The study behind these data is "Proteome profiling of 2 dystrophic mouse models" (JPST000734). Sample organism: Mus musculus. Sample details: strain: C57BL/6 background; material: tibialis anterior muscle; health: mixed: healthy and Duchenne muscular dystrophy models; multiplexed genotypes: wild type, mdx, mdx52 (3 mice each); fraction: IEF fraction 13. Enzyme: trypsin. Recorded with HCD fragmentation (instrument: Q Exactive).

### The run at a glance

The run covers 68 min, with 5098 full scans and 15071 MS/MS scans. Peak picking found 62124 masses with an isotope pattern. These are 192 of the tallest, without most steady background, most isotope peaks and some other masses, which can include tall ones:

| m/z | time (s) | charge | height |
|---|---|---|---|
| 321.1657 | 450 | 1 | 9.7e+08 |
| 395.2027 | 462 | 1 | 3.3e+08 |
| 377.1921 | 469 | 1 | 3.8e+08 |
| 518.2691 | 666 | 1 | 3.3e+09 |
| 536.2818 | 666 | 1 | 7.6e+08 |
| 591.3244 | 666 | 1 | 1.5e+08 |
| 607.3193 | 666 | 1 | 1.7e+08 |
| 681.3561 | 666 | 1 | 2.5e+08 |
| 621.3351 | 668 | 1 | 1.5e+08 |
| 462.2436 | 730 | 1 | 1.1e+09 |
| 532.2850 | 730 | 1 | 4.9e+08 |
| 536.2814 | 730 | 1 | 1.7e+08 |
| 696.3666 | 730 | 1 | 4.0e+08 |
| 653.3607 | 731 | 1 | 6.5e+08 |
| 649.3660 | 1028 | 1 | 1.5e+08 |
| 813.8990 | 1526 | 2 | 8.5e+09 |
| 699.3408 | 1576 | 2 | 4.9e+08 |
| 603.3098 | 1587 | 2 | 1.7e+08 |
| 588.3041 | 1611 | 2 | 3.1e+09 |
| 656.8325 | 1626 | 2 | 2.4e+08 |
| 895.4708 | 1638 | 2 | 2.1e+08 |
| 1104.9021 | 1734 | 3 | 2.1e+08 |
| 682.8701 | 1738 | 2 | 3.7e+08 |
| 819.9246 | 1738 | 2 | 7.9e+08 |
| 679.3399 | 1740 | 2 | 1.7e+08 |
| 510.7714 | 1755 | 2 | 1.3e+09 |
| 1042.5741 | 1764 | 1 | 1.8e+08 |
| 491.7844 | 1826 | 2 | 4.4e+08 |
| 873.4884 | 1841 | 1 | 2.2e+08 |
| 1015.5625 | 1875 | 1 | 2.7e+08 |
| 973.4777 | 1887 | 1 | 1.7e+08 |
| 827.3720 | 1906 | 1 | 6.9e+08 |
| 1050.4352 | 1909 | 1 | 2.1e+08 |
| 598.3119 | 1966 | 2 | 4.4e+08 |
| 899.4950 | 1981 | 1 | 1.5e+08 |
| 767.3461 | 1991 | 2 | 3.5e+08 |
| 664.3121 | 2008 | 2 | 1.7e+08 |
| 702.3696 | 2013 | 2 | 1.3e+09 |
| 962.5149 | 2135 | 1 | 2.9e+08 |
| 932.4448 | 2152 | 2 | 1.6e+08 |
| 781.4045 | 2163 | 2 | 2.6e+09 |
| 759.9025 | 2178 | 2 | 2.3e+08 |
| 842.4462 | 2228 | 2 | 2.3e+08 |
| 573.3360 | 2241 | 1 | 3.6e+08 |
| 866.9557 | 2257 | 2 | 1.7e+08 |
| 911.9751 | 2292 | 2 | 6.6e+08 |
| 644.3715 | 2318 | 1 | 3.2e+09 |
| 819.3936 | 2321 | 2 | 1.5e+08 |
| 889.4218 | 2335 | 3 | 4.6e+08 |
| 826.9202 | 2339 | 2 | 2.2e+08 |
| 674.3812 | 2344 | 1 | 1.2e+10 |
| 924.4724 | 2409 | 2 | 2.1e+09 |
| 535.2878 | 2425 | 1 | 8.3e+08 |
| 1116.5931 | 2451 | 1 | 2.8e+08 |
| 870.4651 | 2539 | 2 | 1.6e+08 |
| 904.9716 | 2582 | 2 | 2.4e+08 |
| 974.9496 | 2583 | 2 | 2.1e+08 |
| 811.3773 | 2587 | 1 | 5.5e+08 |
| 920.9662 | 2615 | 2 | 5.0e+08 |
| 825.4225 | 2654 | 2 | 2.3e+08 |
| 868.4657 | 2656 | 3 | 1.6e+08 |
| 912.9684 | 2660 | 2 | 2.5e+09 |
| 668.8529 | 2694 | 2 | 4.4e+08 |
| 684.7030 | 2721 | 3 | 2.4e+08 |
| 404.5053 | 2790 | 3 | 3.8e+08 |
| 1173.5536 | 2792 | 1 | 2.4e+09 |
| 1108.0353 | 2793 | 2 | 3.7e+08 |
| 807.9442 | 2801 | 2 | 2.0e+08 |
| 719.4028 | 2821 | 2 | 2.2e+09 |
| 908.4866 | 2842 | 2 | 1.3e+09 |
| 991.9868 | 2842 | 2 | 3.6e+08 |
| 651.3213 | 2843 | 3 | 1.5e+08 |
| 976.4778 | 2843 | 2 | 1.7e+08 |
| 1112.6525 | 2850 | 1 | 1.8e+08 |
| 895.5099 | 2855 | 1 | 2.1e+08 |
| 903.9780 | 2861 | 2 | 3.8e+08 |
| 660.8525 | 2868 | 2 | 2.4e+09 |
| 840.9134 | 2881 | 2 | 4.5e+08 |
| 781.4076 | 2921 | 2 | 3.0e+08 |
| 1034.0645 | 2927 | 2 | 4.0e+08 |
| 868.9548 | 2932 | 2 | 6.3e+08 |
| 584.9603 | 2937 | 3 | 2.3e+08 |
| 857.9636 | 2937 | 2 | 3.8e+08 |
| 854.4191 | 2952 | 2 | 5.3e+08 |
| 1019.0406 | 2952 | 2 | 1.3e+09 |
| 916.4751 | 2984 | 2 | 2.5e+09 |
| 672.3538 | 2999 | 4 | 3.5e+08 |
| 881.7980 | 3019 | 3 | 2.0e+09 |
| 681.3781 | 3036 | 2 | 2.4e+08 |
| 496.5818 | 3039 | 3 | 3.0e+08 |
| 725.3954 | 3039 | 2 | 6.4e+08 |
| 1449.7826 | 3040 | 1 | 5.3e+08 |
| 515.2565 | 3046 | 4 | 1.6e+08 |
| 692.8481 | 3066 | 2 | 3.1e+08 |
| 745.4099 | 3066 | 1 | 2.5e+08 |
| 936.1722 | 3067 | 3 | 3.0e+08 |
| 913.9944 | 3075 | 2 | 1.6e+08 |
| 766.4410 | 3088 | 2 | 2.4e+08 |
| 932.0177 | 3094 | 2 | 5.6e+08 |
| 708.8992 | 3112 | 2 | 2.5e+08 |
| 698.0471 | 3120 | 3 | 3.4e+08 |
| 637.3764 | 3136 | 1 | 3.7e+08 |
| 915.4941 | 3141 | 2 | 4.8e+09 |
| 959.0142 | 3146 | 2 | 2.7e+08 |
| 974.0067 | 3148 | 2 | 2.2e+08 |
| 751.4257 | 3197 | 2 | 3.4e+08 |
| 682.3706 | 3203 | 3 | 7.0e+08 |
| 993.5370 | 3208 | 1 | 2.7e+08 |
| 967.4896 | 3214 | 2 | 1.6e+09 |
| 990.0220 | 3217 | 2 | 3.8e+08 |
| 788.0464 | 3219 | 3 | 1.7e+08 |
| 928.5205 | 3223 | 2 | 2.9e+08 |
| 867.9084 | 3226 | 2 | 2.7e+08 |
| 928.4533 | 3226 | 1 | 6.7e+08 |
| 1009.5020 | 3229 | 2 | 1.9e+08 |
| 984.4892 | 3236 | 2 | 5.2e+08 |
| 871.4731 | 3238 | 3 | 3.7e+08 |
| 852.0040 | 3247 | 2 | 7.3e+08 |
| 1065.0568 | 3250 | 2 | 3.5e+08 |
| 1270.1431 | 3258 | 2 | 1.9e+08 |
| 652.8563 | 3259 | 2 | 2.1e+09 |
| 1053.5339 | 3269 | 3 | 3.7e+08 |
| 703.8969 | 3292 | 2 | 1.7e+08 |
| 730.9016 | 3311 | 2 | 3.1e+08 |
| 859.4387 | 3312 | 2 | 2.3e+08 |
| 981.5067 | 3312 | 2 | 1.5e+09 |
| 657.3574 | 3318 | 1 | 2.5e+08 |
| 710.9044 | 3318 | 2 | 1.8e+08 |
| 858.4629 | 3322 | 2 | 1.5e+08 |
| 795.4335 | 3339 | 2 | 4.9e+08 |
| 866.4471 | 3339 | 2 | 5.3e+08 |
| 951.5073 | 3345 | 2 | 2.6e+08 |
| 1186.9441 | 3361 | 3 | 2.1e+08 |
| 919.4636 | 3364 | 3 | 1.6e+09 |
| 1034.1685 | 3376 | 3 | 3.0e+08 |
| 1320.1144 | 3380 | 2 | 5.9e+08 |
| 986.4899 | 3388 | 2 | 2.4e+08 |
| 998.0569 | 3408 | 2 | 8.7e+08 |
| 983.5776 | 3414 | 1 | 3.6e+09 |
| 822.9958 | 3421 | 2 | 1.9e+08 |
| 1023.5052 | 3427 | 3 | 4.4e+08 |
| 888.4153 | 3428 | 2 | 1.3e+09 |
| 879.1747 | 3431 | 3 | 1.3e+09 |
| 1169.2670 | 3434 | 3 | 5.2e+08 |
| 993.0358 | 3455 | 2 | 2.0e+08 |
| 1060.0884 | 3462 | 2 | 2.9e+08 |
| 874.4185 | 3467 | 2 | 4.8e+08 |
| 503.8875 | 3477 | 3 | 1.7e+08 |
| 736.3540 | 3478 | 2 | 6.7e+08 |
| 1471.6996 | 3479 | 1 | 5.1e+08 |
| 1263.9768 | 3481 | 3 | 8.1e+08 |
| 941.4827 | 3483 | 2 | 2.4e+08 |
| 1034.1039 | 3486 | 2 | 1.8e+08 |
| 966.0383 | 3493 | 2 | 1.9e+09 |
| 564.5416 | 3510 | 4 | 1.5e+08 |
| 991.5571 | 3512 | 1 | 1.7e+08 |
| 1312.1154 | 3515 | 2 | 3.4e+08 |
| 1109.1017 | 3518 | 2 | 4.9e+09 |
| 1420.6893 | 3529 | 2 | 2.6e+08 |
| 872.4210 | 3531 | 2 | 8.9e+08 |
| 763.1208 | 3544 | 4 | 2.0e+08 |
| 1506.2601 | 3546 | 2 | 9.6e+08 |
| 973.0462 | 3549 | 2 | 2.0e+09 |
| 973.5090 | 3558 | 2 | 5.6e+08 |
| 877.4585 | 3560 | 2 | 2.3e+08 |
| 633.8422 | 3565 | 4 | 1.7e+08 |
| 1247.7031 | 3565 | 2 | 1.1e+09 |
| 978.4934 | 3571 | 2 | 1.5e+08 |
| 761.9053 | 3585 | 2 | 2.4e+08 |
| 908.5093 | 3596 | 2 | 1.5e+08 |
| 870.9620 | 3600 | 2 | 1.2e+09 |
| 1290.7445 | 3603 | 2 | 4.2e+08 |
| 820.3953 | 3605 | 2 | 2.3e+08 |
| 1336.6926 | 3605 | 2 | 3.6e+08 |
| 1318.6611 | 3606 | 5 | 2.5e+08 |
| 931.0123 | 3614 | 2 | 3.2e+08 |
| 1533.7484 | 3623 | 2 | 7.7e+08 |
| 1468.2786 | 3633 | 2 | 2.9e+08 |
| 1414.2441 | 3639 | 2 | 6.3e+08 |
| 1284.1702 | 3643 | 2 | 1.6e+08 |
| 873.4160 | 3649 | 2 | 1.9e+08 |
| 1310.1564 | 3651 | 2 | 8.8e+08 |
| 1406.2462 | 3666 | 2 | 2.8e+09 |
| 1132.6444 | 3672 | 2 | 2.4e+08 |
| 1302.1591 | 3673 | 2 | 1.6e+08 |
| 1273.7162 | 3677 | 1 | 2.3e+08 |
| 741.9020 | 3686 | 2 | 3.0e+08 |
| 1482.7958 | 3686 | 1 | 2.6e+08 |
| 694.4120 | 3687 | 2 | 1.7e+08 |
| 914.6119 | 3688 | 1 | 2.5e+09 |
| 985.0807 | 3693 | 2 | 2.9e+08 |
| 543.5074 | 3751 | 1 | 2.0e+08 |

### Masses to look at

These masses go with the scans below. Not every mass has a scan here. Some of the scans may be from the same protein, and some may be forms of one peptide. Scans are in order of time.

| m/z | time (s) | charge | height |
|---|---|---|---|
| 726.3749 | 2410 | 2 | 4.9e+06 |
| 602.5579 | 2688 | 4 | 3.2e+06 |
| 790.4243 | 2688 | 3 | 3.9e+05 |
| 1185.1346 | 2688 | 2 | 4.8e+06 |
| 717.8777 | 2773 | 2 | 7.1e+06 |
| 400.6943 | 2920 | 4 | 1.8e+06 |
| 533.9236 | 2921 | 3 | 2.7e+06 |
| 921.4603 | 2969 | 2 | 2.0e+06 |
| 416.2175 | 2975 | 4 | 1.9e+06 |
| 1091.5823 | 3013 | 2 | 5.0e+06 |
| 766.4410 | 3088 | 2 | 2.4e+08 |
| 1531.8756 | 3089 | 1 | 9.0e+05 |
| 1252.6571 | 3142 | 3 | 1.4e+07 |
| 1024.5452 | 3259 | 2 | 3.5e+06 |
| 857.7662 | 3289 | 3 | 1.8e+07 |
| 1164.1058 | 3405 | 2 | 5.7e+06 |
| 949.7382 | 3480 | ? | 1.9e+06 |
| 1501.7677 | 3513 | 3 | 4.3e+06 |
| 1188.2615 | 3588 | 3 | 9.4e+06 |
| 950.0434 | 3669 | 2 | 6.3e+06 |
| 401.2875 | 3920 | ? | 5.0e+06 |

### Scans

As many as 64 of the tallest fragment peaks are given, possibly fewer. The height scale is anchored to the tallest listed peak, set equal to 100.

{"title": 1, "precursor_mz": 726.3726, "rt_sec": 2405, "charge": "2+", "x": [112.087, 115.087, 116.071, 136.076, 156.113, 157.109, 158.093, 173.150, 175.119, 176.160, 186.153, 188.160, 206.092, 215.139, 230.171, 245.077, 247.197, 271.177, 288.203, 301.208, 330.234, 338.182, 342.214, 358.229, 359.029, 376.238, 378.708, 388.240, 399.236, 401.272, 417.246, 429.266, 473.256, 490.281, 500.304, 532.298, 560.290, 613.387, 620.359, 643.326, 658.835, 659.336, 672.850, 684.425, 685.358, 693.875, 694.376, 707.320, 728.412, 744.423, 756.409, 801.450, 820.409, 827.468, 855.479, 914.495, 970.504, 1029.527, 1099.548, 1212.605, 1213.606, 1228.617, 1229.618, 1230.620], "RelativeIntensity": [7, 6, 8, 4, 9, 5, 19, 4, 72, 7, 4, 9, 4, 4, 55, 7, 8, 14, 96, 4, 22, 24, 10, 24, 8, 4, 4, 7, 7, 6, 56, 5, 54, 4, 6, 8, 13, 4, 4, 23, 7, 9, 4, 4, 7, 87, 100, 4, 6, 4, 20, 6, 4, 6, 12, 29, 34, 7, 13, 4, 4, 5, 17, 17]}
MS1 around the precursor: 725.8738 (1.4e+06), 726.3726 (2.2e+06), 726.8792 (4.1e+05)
Best match: [TMT6plex]-QDSM[Oxidation]LVDELR picked at isotope +1 (0.90)
From: Eosinophil peroxidase (Epx, P49290)
Interpreted peaks: 112.087 = R-17 immonium, 157.109 = y1-18, 158.093 = y1-17, 175.119 = y1, 230.171 = whole tag, 271.177 = y2-17, 288.203 = y2, 330.234 = a1, 358.229 = b1, 399.236 = y3-18, 417.246 = y3, 473.256 = b2, 532.298 = a3, 560.290 = b3, 643.326 = b4-64, 693.875 = p-64^2, 694.376 = p-64^2 13C, 707.320 = b4, 744.423 = y6, 756.409 = b5-64, 820.409 = b5, 827.468 = y7-64, 855.479 = b6-64, 914.495 = y8-64, 970.504 = b7-64, 1029.527 = y9-64, 1099.548 = b8-64

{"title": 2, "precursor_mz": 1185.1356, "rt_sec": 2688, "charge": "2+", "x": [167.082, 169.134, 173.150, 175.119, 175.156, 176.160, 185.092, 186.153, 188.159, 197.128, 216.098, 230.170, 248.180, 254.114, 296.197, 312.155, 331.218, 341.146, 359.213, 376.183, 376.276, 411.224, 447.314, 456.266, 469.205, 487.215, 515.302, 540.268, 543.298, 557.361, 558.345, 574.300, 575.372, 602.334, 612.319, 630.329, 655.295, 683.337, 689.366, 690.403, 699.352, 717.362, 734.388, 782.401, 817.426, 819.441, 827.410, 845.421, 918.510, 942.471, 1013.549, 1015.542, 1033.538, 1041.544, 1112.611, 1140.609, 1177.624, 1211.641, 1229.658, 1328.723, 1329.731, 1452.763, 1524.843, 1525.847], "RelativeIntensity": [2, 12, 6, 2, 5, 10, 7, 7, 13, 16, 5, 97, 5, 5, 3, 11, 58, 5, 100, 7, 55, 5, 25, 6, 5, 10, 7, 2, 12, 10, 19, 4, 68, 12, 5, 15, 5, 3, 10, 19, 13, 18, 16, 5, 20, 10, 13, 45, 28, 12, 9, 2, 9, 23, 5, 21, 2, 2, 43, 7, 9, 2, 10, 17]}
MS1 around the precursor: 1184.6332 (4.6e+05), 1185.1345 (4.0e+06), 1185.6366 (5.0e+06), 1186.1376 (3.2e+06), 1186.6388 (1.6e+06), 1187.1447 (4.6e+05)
Best match: [TMT6plex]-EPSSSQPVVPVDVEDQAK[TMT6plex] (0.99)
From: Pre-B-cell leukemia transcription factor-interacting protein 1 (Pbxip1, Q3TVI8)
Interpreted peaks: 167.082 = internal PS-18, 169.134 = internal PV-28, 185.092 = internal PS, 197.128 = internal PV, 216.098 = internal SQ, 230.170 = whole tag, 296.197 = internal PVV, 312.155 = internal PVD, 331.218 = a1, 359.213 = b1, 376.276 = y1, 411.224 = internal VPVD, 447.314 = y2, 456.266 = b2, 487.215 = internal PSSSQ, 515.302 = a3, 540.268 = internal PVDVE, 543.298 = b3, 557.361 = y3-18, 558.345 = y3-17, 575.372 = y3, 602.334 = a4, 612.319 = b4-18, 630.329 = b4, 655.295 = internal PVDVED, 689.366 = a5, 690.403 = y4, 699.352 = b5-18, 717.362 = b5, 817.426 = a6, 819.441 = y5, 827.410 = b6-18, 845.421 = b6, 918.510 = y6, 942.471 = b7, 1013.549 = a8, 1033.538 = y7, 1041.544 = b8, 1112.611 = a9, 1140.609 = b9, 1211.641 = y9-18, 1229.658 = y9, 1328.723 = y10, 1329.731 = y10 13C, 1524.843 = y12, 1525.847 = y12 13C

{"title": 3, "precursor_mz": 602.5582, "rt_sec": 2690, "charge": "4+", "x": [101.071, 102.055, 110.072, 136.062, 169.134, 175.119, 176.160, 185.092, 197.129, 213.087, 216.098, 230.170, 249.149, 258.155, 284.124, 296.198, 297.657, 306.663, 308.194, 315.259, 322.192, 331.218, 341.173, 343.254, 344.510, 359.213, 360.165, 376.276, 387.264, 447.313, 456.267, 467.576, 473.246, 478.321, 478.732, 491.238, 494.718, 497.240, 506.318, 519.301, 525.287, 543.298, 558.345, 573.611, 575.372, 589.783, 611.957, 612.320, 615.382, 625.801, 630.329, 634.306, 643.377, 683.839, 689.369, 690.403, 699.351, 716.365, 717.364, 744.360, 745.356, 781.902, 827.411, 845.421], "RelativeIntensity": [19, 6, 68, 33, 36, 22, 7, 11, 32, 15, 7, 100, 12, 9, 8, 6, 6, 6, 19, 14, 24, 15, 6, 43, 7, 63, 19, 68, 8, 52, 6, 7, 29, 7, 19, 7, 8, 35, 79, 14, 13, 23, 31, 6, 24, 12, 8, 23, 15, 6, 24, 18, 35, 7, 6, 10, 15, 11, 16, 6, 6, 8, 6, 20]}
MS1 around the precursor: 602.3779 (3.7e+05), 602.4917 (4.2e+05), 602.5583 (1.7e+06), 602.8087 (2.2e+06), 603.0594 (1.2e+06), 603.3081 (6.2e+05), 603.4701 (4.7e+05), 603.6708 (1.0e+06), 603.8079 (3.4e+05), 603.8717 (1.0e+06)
Against scan 2, this peptide measures about 37.95 Da heavier. Shared peaks include scan 2's b3, b4, b5, b6, y1, y2, y3 and y4.
Best match: [TMT6plex]-EPSSSQPVVPVDVEDQAK[TMT6plex] with a calcium ion in place of two protons (+37.947 Da); the site is not settled (0.90)
From: Pre-B-cell leukemia transcription factor-interacting protein 1 (Pbxip1, Q3TVI8)
Interpreted peaks: 101.071 = Q immonium, 102.055 = E immonium, 230.170 = whole tag, 296.198 = internal PVV, 331.218 = a1, 359.213 = b1, 376.276 = y1, 447.313 = y2, 456.267 = b2, 525.287 = b3-18, 543.298 = b3, 558.345 = y3-17, 575.372 = y3, 612.320 = b4-18, 630.329 = b4, 634.306 = y9^2, 683.839 = y10^2, 689.369 = a5, 690.403 = y4, 699.351 = b5-18, 717.364 = b5, 781.902 = y12^2, 827.411 = b6-18, 845.421 = b6

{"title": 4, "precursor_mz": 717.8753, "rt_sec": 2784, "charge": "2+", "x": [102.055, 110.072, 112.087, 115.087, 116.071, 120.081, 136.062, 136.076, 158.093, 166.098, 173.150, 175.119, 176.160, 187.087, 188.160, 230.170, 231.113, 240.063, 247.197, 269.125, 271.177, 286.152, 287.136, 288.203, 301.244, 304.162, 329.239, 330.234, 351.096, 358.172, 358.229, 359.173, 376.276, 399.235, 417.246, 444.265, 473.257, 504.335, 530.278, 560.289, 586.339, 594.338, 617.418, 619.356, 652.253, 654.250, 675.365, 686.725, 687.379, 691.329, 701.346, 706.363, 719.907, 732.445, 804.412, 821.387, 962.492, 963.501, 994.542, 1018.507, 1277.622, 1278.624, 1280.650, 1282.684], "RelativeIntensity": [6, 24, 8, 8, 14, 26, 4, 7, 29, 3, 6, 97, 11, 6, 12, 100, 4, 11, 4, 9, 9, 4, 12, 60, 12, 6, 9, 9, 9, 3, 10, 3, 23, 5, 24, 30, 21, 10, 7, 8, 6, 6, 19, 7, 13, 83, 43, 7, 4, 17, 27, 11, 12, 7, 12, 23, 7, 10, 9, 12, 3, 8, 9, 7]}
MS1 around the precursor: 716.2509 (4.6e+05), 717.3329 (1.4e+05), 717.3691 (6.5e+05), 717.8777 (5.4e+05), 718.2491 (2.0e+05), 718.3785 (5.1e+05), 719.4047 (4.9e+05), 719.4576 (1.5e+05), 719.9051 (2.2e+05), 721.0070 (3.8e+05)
Best match: [TMT6plex]-QDSMLVDELR (0.99)
From: Eosinophil peroxidase (Epx, P49290)
Interpreted peaks: 102.055 = E immonium, 112.087 = R-17 immonium, 158.093 = y1-17, 175.119 = y1, 230.170 = whole tag, 271.177 = y2-17, 288.203 = y2, 330.234 = a1, 358.229 = b1, 399.235 = y3-18, 417.246 = y3, 473.257 = b2, 560.289 = b3, 691.329 = b4, 804.412 = b5, 962.492 = y8, 1018.507 = b7

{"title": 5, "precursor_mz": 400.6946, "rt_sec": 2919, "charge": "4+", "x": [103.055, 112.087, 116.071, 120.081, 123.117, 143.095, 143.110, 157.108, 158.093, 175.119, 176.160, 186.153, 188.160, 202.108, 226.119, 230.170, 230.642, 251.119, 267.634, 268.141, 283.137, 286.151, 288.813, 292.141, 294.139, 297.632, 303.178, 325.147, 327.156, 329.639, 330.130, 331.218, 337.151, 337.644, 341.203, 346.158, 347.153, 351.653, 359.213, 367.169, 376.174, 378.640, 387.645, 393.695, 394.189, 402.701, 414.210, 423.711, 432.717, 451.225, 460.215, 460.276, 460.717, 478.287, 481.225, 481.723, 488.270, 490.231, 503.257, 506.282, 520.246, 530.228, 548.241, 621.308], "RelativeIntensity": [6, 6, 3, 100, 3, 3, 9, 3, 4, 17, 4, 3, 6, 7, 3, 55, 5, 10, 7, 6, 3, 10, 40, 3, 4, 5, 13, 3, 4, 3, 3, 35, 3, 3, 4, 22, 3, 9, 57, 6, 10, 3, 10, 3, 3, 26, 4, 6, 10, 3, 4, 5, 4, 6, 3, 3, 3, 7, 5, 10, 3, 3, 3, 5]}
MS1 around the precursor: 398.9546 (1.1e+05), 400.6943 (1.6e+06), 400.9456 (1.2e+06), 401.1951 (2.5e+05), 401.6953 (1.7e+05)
Best match: [TMT6plex]-EFDDLPLAEQR plus a calcium ion in place of two protons (+37.947 Da), site not determined (0.90)
From: Sarcoplasmic/endoplasmic reticulum calcium ATPase 1 (Atp2a1, Q8R429)
Interpreted peaks: 112.087 = R-17 immonium, 120.081 = F immonium, 157.108 = y1-18, 158.093 = y1-17, 175.119 = y1, 230.170 = whole tag, 286.151 = y2-17, 303.178 = y2, 331.218 = a1, 359.213 = b1, 367.169 = y6-18^2, 376.174 = y6^2, 423.711 = y7-18^2, 432.717 = y7^2, 478.287 = a2, 481.225 = y8-18^2, 481.723 = y8-18^2 13C, 488.270 = b2-18, 490.231 = y8^2, 506.282 = b2, 621.308 = b3

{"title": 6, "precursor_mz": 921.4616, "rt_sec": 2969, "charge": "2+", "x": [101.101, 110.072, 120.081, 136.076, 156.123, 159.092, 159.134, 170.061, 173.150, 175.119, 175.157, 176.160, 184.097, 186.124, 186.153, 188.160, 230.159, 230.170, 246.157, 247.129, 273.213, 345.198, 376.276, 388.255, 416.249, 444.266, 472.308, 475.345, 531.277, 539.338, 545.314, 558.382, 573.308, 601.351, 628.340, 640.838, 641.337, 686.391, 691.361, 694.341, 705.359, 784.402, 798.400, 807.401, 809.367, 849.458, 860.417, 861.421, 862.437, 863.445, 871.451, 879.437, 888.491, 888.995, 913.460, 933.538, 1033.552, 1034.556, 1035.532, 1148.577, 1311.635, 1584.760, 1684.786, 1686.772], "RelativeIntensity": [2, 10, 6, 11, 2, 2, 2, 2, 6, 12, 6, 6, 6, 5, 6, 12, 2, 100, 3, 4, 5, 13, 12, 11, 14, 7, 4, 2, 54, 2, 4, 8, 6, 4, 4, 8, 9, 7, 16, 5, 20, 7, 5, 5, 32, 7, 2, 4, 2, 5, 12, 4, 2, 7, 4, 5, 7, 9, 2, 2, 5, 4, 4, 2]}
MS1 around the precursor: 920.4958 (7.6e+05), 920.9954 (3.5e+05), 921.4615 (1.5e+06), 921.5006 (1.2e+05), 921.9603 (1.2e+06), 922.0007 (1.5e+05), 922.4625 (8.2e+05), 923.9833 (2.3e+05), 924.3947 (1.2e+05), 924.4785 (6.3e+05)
Best match: [TMT6plex]-WDYDK[Succinyl]NEWK[TMT6plex] (0.85)
From: Cytochrome c oxidase subunit 4 isoform 1, mitochondrial (Cox4i1, P19783)
Interpreted peaks: 136.076 = Y immonium, 159.092 = W immonium, 230.170 = whole tag, 376.276 = y1, 388.255 = a1, 416.249 = b1, 531.277 = b2, 694.341 = b3, 809.367 = b4, 1033.552 = y5, 1034.556 = y5 13C, 1148.577 = y6, 1311.635 = y7

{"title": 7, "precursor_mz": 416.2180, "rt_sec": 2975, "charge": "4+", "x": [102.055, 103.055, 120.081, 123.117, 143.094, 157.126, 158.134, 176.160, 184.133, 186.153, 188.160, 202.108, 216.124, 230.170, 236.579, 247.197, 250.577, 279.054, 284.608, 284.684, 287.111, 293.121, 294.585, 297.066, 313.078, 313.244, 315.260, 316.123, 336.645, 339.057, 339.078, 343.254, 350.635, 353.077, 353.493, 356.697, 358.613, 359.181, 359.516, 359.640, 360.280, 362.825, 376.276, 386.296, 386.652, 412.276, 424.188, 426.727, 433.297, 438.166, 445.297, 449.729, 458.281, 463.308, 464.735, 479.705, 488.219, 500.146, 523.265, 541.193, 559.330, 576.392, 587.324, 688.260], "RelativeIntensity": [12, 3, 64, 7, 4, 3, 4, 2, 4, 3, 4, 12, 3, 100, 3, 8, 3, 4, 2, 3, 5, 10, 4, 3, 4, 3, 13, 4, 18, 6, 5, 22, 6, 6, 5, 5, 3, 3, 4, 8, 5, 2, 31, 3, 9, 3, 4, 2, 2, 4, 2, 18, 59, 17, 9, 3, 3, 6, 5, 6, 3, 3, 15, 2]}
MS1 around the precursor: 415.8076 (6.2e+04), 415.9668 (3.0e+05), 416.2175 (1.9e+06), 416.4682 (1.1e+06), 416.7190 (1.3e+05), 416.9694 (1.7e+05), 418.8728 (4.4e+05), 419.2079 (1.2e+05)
Best match: [TMT6plex]-LDEFGEQLSK[TMT6plex] and a calcium ion in place of two protons (+37.947 Da), position not fixed by the fragments (0.90)
From: Sarcoplasmic/endoplasmic reticulum calcium ATPase 1 (Atp2a1, Q8R429) (or a close relative)
Interpreted peaks: 102.055 = E immonium, 120.081 = F immonium, 230.170 = whole tag, 315.260 = a1, 343.254 = b1, 353.077 = internal GE[Cation:Ca]Q, 376.276 = y1, 445.297 = y2-18, 458.281 = b2, 463.308 = y2, 464.735 = y6^2, 500.146 = internal FGE[Cation:Ca]Q, 559.330 = a3, 576.392 = y3, 587.324 = b3

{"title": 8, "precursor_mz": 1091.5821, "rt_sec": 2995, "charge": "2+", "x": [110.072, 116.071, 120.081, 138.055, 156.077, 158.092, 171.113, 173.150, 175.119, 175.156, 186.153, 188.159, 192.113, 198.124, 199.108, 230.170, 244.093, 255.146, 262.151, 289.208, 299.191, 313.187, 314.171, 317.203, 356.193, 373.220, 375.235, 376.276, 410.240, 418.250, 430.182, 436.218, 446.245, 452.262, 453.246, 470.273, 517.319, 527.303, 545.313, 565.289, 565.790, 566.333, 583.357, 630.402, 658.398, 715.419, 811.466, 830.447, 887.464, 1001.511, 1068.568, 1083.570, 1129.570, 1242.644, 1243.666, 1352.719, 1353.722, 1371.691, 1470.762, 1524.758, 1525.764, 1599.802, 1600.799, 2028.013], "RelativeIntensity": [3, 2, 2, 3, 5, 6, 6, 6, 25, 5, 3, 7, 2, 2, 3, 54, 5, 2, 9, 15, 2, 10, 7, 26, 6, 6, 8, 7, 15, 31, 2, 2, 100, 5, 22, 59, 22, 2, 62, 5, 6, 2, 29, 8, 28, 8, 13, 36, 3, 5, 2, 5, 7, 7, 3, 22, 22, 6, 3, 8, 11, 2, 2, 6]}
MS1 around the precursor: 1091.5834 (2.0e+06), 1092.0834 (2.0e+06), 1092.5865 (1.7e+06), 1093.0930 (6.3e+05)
Best match: [TMT6plex]-SEVIGDGNQIEVEIPPTR (0.99)
From: Phenylalanine--tRNA ligase beta subunit (Farsb, Q9WUA2)
Interpreted peaks: 158.092 = y1-17, 171.113 = internal IG, 175.119 = y1, 199.108 = internal PT, 230.170 = whole tag, 289.208 = a1, 317.203 = b1, 356.193 = y3-17, 373.220 = y3, 418.250 = a2, 446.245 = b2, 452.262 = y4-18, 453.246 = y4-17, 470.273 = y4, 517.319 = a3, 527.303 = y9^2, 545.313 = b3, 566.333 = y5-17, 583.357 = y5, 630.402 = a4, 658.398 = b4, 715.419 = b5, 811.466 = y7, 830.447 = b6, 887.464 = b7, 1001.511 = b8, 1129.570 = b9, 1242.644 = b10, 1352.719 = y12, 1353.722 = y12 13C, 1371.691 = b11, 1470.762 = b12, 1524.758 = y14, 1525.764 = y14 13C, 1599.802 = b13, 1600.799 = b13 13C

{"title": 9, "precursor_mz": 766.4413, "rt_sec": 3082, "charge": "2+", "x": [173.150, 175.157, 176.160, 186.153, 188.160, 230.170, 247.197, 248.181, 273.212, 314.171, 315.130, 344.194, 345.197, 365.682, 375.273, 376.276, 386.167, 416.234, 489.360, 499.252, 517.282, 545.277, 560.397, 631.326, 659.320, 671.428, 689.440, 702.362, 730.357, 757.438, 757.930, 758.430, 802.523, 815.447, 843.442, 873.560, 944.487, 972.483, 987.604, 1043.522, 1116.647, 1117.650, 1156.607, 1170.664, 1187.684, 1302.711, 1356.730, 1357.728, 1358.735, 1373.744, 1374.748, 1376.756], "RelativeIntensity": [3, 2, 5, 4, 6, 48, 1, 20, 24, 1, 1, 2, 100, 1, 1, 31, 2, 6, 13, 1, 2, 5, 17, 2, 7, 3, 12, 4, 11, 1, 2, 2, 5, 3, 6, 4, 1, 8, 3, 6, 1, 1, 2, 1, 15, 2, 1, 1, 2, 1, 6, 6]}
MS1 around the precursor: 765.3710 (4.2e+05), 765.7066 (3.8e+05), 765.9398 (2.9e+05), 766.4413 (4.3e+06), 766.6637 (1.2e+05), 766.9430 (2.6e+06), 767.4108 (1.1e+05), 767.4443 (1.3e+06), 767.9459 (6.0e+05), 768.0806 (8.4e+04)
Best match: [TMT6plex]-N[Deamidated]AENAIEALK[TMT6plex] (0.99)
From: Sarcoplasmic/endoplasmic reticulum calcium ATPase 1 (Atp2a1, Q8R429) (or a close relative)
Interpreted peaks: 230.170 = whole tag, 314.171 = internal AIE, 315.130 = internal AEN, 345.197 = b1, 376.276 = y1, 386.167 = internal AENA, 416.234 = b2, 489.360 = y2, 517.282 = a3, 545.277 = b3, 560.397 = y3, 631.326 = a4, 659.320 = b4, 671.428 = y4-18, 689.440 = y4, 702.362 = a5, 730.357 = b5, 757.438 = p-18^2, 757.930 = p-17^2, 758.430 = p-17^2 13C, 802.523 = y5, 815.447 = a6, 843.442 = b6, 873.560 = y6, 944.487 = a7, 972.483 = b7, 987.604 = y7, 1043.522 = b8, 1116.647 = y8, 1117.650 = y8 13C, 1156.607 = b9, 1170.664 = y9-17, 1187.684 = y9

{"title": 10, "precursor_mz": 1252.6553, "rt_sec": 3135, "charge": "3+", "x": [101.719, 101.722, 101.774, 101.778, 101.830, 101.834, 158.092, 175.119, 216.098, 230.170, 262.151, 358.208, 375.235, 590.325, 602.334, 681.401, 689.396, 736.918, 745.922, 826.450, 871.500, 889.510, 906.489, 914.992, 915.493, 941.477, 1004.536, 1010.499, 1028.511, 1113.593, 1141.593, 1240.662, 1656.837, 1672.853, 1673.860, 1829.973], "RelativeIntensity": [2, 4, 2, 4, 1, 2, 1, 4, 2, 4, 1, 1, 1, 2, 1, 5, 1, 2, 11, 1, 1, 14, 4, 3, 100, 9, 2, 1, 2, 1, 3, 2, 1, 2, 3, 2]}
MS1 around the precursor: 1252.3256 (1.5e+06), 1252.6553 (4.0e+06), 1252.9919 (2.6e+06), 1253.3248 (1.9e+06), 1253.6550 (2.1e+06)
Best match: unknown

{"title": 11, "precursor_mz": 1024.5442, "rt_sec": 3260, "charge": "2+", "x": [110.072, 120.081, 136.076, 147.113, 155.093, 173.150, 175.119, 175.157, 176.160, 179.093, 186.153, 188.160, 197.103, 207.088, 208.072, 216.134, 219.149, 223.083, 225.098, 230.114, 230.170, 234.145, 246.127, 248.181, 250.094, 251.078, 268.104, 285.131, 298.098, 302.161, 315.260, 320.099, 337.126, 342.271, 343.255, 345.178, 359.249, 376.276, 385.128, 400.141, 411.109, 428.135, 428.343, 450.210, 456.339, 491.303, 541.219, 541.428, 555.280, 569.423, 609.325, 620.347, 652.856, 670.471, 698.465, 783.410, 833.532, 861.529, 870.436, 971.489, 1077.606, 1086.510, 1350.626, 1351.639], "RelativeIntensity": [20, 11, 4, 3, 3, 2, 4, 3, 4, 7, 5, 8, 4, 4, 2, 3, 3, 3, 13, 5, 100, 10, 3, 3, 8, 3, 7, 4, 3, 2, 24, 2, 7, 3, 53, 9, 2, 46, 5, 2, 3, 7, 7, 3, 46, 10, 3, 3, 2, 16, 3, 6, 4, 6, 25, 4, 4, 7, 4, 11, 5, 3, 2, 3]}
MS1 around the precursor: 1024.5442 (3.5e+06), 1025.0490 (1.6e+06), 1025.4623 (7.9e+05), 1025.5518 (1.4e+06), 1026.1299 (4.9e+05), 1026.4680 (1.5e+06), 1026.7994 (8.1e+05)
Best match: [TMT6plex]-LLLEYTDTSYEDK[TMT6plex] (0.99)
From: Glutathione S-transferase Mu 2 (Gstm2, P15626)
Interpreted peaks: 136.076 = Y immonium, 230.170 = whole tag, 315.260 = a1, 343.255 = b1, 359.249 = y1-17, 376.276 = y1, 428.343 = a2, 456.339 = b2, 491.303 = y2, 541.428 = a3, 569.423 = b3, 620.347 = y3, 670.471 = a4, 698.465 = b4, 783.410 = y4, 833.532 = a5, 861.529 = b5, 870.436 = y5, 971.489 = y6, 1077.606 = b7, 1086.510 = y7, 1350.626 = y9, 1351.639 = y9 13C

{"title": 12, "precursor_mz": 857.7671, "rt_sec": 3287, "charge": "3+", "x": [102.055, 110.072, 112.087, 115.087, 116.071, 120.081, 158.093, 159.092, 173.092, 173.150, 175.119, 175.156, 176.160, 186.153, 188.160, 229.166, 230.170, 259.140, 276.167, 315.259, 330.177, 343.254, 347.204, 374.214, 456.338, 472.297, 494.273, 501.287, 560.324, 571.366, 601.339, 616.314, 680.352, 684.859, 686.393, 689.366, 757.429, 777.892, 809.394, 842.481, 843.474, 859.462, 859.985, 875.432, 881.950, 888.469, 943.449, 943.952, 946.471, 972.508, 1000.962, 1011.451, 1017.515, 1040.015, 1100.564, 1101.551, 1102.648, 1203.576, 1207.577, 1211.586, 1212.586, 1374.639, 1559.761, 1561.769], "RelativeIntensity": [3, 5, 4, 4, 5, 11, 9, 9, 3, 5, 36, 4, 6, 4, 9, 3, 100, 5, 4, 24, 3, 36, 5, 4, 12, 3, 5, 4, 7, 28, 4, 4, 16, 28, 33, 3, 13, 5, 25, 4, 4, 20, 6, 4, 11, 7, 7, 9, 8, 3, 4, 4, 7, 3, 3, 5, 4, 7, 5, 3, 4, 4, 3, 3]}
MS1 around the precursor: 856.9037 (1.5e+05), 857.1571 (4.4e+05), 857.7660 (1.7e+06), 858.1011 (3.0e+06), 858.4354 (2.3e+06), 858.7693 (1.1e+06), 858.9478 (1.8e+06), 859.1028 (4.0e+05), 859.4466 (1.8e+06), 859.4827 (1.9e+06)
Best match: [TMT6plex]-LLDDAMEADK[TMT6plex]SDEWFATR (0.99)
From: Glyoxalase domain-containing protein 4 (Glod4, Q9CPV4)
Interpreted peaks: 102.055 = E immonium, 112.087 = R-17 immonium, 120.081 = F immonium, 158.093 = y1-17, 159.092 = W immonium, 173.092 = internal AT, 175.119 = y1, 230.170 = whole tag, 259.140 = y2-17, 276.167 = y2, 315.259 = a1, 330.177 = y3-17, 343.254 = b1, 347.204 = y3, 456.338 = b2, 494.273 = y4, 560.324 = internal DK[TMT6plex]S, 571.366 = b3, 680.352 = y5, 684.859 = y9^2, 686.393 = b4, 689.366 = internal K[TMT6plex]SDE, 757.429 = b5, 777.892 = y11^2, 809.394 = y6, 881.950 = b12^2, 888.469 = b6, 943.449 = y14^2, 943.952 = y14^2 13C, 946.471 = b13^2, 1000.962 = y15^2, 1011.451 = y8, 1017.515 = b7, 1203.576 = b9

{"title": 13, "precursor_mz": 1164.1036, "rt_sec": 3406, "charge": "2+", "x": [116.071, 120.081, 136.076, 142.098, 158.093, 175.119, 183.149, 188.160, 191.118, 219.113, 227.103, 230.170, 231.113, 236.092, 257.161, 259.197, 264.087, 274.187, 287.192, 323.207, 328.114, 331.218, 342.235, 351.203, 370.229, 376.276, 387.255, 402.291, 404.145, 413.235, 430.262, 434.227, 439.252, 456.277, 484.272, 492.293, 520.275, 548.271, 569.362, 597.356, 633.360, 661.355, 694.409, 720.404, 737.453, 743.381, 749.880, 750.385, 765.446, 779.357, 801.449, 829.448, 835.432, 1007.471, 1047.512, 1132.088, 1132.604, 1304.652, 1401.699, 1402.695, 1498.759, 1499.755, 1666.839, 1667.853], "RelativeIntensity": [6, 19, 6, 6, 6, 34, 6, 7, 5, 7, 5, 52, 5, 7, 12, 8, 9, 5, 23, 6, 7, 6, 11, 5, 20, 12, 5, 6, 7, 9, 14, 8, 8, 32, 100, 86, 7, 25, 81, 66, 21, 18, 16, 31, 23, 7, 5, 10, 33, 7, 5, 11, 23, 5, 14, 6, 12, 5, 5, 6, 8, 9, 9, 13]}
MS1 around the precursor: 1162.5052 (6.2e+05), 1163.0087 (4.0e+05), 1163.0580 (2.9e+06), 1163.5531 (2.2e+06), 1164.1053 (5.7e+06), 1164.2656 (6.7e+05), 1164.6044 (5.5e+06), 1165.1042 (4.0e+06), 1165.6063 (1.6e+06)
Best match: [TMT6plex]-GM[Oxidation]NLPAPPGVTPDDLDAFVR (0.99)
From: Coiled-coil and C2 domain-containing protein 1B (Cc2d1b, Q8BRN9)
Interpreted peaks: 120.081 = F immonium, 158.093 = y1-17, 175.119 = y1, 230.170 = whole tag, 257.161 = y2-17, 259.197 = a1, 274.187 = y2, 287.192 = b1, 328.114 = internal PDD, 351.203 = internal PPGV, 370.229 = b2-64, 434.227 = b2, 484.272 = b3-64, 492.293 = y4, 520.275 = a3, 548.271 = b3, 597.356 = b4-64, 633.360 = a4, 661.355 = b4, 694.409 = b5-64, 720.404 = y6, 749.880 = y14^2, 765.446 = b6-64, 801.449 = a6, 829.448 = b6, 835.432 = y7, 1047.512 = y9, 1304.652 = y12, 1401.699 = y13, 1402.695 = y13 13C, 1498.759 = y14, 1499.755 = y14 13C, 1666.839 = y16, 1667.853 = y16 13C

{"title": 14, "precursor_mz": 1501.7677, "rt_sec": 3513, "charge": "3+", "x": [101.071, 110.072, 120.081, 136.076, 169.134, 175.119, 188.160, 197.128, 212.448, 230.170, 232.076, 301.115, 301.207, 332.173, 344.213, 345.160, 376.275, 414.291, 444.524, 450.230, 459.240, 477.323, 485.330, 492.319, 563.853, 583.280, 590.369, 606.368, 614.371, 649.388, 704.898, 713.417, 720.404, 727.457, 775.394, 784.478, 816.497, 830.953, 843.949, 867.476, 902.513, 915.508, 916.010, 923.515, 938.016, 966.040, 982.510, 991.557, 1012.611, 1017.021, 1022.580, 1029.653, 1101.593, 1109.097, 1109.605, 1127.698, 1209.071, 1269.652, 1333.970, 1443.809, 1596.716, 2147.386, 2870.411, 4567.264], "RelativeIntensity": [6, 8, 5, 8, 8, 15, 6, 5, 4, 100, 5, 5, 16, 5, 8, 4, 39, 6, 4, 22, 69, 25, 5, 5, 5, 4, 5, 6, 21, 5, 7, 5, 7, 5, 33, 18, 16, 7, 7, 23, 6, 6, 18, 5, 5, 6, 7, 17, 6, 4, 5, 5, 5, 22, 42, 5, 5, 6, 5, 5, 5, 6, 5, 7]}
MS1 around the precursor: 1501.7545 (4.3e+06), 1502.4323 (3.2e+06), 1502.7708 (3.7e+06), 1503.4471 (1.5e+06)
Best match: [TMT6plex]-NDK[TMT6plex]PVRAGQ[Deamidated]YDGLVELATIC[Carbamidomethyl]ALC[Carbamidomethyl]NDSSLDFNETK[TMT6plex] picked at isotope +1 (0.70) or [TMT6plex]-NDK[TMT6plex]PVRAGQYDGLVELATIC[Carbamidomethyl]ALC[Carbamidomethyl]N[Deamidated]DSSLDFNETK[TMT6plex] picked at isotope +1 (0.15)
From: Sarcoplasmic/endoplasmic reticulum calcium ATPase 1 (Atp2a1, Q8R429)
Interpreted peaks under the best match: 120.081 = F immonium, 136.076 = Y immonium, 230.170 = whole tag, 344.213 = b1, 345.160 = internal IC[Carbamidomethyl]A, 376.275 = y1, 459.240 = b2, 477.323 = y2, 606.368 = y3, 704.898 = b9-17^2, 713.417 = b9^2, 720.404 = y4, 816.497 = b3, 843.949 = b11-17^2, 867.476 = y5, 982.510 = y6, 1012.611 = b5, 1269.652 = y9

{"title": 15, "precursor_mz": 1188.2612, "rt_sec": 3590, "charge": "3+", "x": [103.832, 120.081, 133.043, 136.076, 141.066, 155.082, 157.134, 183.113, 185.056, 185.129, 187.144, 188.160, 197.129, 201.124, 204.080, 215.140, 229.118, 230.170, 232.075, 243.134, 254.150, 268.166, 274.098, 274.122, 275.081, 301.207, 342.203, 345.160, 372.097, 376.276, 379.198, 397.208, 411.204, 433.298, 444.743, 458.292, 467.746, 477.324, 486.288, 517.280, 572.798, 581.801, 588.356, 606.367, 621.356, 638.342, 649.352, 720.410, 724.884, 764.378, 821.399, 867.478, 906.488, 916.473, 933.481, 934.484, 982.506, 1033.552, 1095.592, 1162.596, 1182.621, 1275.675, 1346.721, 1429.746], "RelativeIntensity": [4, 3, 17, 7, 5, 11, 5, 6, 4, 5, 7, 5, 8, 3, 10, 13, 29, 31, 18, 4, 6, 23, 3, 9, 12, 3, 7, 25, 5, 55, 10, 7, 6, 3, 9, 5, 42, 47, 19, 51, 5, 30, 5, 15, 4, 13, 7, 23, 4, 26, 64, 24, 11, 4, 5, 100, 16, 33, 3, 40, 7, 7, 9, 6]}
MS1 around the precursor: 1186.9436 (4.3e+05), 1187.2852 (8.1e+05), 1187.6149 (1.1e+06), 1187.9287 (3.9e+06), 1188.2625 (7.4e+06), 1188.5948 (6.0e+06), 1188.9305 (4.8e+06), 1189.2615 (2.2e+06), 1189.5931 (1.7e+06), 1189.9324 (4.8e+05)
Best match: [TMT6plex]-AGQYDGLVELATIC[Carbamidomethyl]ALC[Carbamidomethyl]NDSSLDFNETK[TMT6plex] (0.90)
From: Sarcoplasmic/endoplasmic reticulum calcium ATPase 1 (Atp2a1, Q8R429)
Interpreted peaks: 120.081 = F immonium, 133.043 = C(cam) immonium, 136.076 = Y immonium, 157.134 = internal LA-28, 183.113 = internal SL-18, 185.129 = internal LA, 187.144 = internal TI-28, 197.129 = internal TI-18, 201.124 = internal SL, 204.080 = internal C[Carbamidomethyl]A-28, 215.140 = internal TI, 229.118 = internal VE, 230.170 = whole tag, 232.075 = internal C[Carbamidomethyl]A, 243.134 = internal EL, 274.122 = internal IC[Carbamidomethyl], 275.081 = internal C[Carbamidomethyl]N, 301.207 = b1, 342.203 = internal LVE, 345.160 = internal IC[Carbamidomethyl]A, 376.276 = y1, 458.292 = a3, 477.324 = y2, 486.288 = b3, 588.356 = y3-18, 606.367 = y3, 621.356 = a4, 649.352 = b4, 720.410 = y4, 764.378 = b5, 821.399 = b6, 867.478 = y5, 906.488 = a7, 916.473 = b7-18, 934.484 = b7, 982.506 = y6, 1033.552 = b8, 1095.592 = y7, 1162.596 = b9, 1182.621 = y8, 1275.675 = b10, 1346.721 = b11, 1429.746 = b12-18

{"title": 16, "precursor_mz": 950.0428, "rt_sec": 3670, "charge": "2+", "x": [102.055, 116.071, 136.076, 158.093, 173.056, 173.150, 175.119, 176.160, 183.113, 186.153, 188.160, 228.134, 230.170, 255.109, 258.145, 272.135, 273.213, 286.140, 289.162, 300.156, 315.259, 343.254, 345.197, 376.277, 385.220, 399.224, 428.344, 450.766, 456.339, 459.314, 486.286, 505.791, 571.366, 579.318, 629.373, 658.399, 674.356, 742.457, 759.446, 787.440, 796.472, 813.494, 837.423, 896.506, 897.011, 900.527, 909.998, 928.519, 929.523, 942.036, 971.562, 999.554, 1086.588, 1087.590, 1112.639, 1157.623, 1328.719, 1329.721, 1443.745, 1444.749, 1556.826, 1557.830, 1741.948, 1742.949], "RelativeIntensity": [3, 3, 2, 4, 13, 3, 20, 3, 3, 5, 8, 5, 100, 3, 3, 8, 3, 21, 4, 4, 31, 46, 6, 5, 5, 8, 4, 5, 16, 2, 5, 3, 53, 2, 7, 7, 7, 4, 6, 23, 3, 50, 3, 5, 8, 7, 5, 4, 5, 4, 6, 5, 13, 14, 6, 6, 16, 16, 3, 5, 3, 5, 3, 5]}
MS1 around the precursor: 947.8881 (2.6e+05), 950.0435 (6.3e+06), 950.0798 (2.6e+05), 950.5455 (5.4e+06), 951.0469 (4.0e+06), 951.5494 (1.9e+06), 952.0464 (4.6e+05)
Best match: [TMT6plex]-LLDSELADALGGLLNR (0.99)
From: Methionine--tRNA ligase, mitochondrial (Mars2, Q499X9)
Interpreted peaks: 102.055 = E immonium, 158.093 = y1-17, 175.119 = y1, 228.134 = internal LN, 230.170 = whole tag, 272.135 = y2-17, 289.162 = y2, 300.156 = internal LAD, 315.259 = a1, 343.254 = b1, 385.220 = y3-17, 428.344 = a2, 456.339 = b2, 571.366 = b3, 629.373 = y6, 658.399 = b4, 742.457 = y7, 759.446 = a5, 787.440 = b5, 796.472 = y8-17, 813.494 = y8, 900.527 = b6, 928.519 = y9, 929.523 = y9 13C, 971.562 = b7, 999.554 = y10, 1086.588 = b8, 1087.590 = b8 13C, 1112.639 = y11, 1157.623 = b9, 1328.719 = y13, 1329.721 = y13 13C, 1443.745 = y14, 1444.749 = y14 13C, 1556.826 = y15, 1557.830 = y15 13C

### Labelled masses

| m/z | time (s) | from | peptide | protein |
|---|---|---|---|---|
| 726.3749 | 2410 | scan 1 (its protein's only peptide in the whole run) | [TMT6plex]-QDSM[Oxidation]LVDELR picked at isotope +1 | Epx (rests on one peptide) |
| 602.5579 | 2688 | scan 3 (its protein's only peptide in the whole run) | [TMT6plex]-EPSSSQPVVPVDVEDQAK[TMT6plex] + a calcium ion in place of two protons (+37.947 Da) (site open) | Pbxip1 (rests on one peptide) |
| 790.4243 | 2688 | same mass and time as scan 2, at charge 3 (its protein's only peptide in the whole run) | [TMT6plex]-EPSSSQPVVPVDVEDQAK[TMT6plex] | Pbxip1 (rests on one peptide) |
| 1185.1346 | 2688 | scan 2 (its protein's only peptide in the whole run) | [TMT6plex]-EPSSSQPVVPVDVEDQAK[TMT6plex] | Pbxip1 (rests on one peptide) |
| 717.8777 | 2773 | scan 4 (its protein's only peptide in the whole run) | [TMT6plex]-QDSMLVDELR | Epx (rests on one peptide) |
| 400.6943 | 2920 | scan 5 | [TMT6plex]-EFDDLPLAEQR, carrying a calcium ion in place of two protons (+37.947 Da) at an undetermined site | Atp2a1 |
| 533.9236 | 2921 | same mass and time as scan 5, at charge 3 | [TMT6plex]-EFDDLPLAEQR with a calcium ion in place of two protons (+37.947 Da) (unlocalised) | Atp2a1 |
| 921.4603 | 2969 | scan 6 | [TMT6plex]-WDYDK[Succinyl]NEWK[TMT6plex] | Cox4i1 |
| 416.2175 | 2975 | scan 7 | [TMT6plex]-LDEFGEQLSK[TMT6plex] + a calcium ion in place of two protons (+37.947 Da) (site open) | Atp2a1 (or a close relative) |
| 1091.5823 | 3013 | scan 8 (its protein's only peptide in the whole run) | [TMT6plex]-SEVIGDGNQIEVEIPPTR | Farsb (rests on one peptide) |
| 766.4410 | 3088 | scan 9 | [TMT6plex]-N[Deamidated]AENAIEALK[TMT6plex] | Atp2a1 (or a close relative) |
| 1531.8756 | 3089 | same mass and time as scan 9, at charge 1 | [TMT6plex]-N[Deamidated]AENAIEALK[TMT6plex] | Atp2a1 (or a close relative) |
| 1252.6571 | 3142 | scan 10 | no label | - |
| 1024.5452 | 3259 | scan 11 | [TMT6plex]-LLLEYTDTSYEDK[TMT6plex] | Gstm2 |
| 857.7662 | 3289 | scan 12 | [TMT6plex]-LLDDAMEADK[TMT6plex]SDEWFATR | Glod4 |
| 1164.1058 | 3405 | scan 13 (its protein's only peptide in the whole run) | [TMT6plex]-GM[Oxidation]NLPAPPGVTPDDLDAFVR | Cc2d1b (rests on one peptide) |
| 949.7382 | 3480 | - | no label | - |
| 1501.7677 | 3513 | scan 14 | [TMT6plex]-NDK[TMT6plex]PVRAGQ[Deamidated]YDGLVELATIC[Carbamidomethyl]ALC[Carbamidomethyl]NDSSLDFNETK[TMT6plex] picked at isotope +1 (uncertain) | Atp2a1 |
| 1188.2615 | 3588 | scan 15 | [TMT6plex]-AGQYDGLVELATIC[Carbamidomethyl]ALC[Carbamidomethyl]NDSSLDFNETK[TMT6plex] | Atp2a1 |
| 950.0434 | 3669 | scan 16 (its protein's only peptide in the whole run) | [TMT6plex]-LLDSELADALGGLLNR | Mars2 (rests on one peptide) |
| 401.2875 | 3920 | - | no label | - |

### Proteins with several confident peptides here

- Scans 5, 7, 9, 14 and 15: 5 peptides of Sarcoplasmic/endoplasmic reticulum calcium ATPase 1 (Atp2a1, Q8R429). These scans cover residues 111-120, 253-262, 398-431 and 657-667 of its 994 residues. 2 of the peptides could also come from a close relative.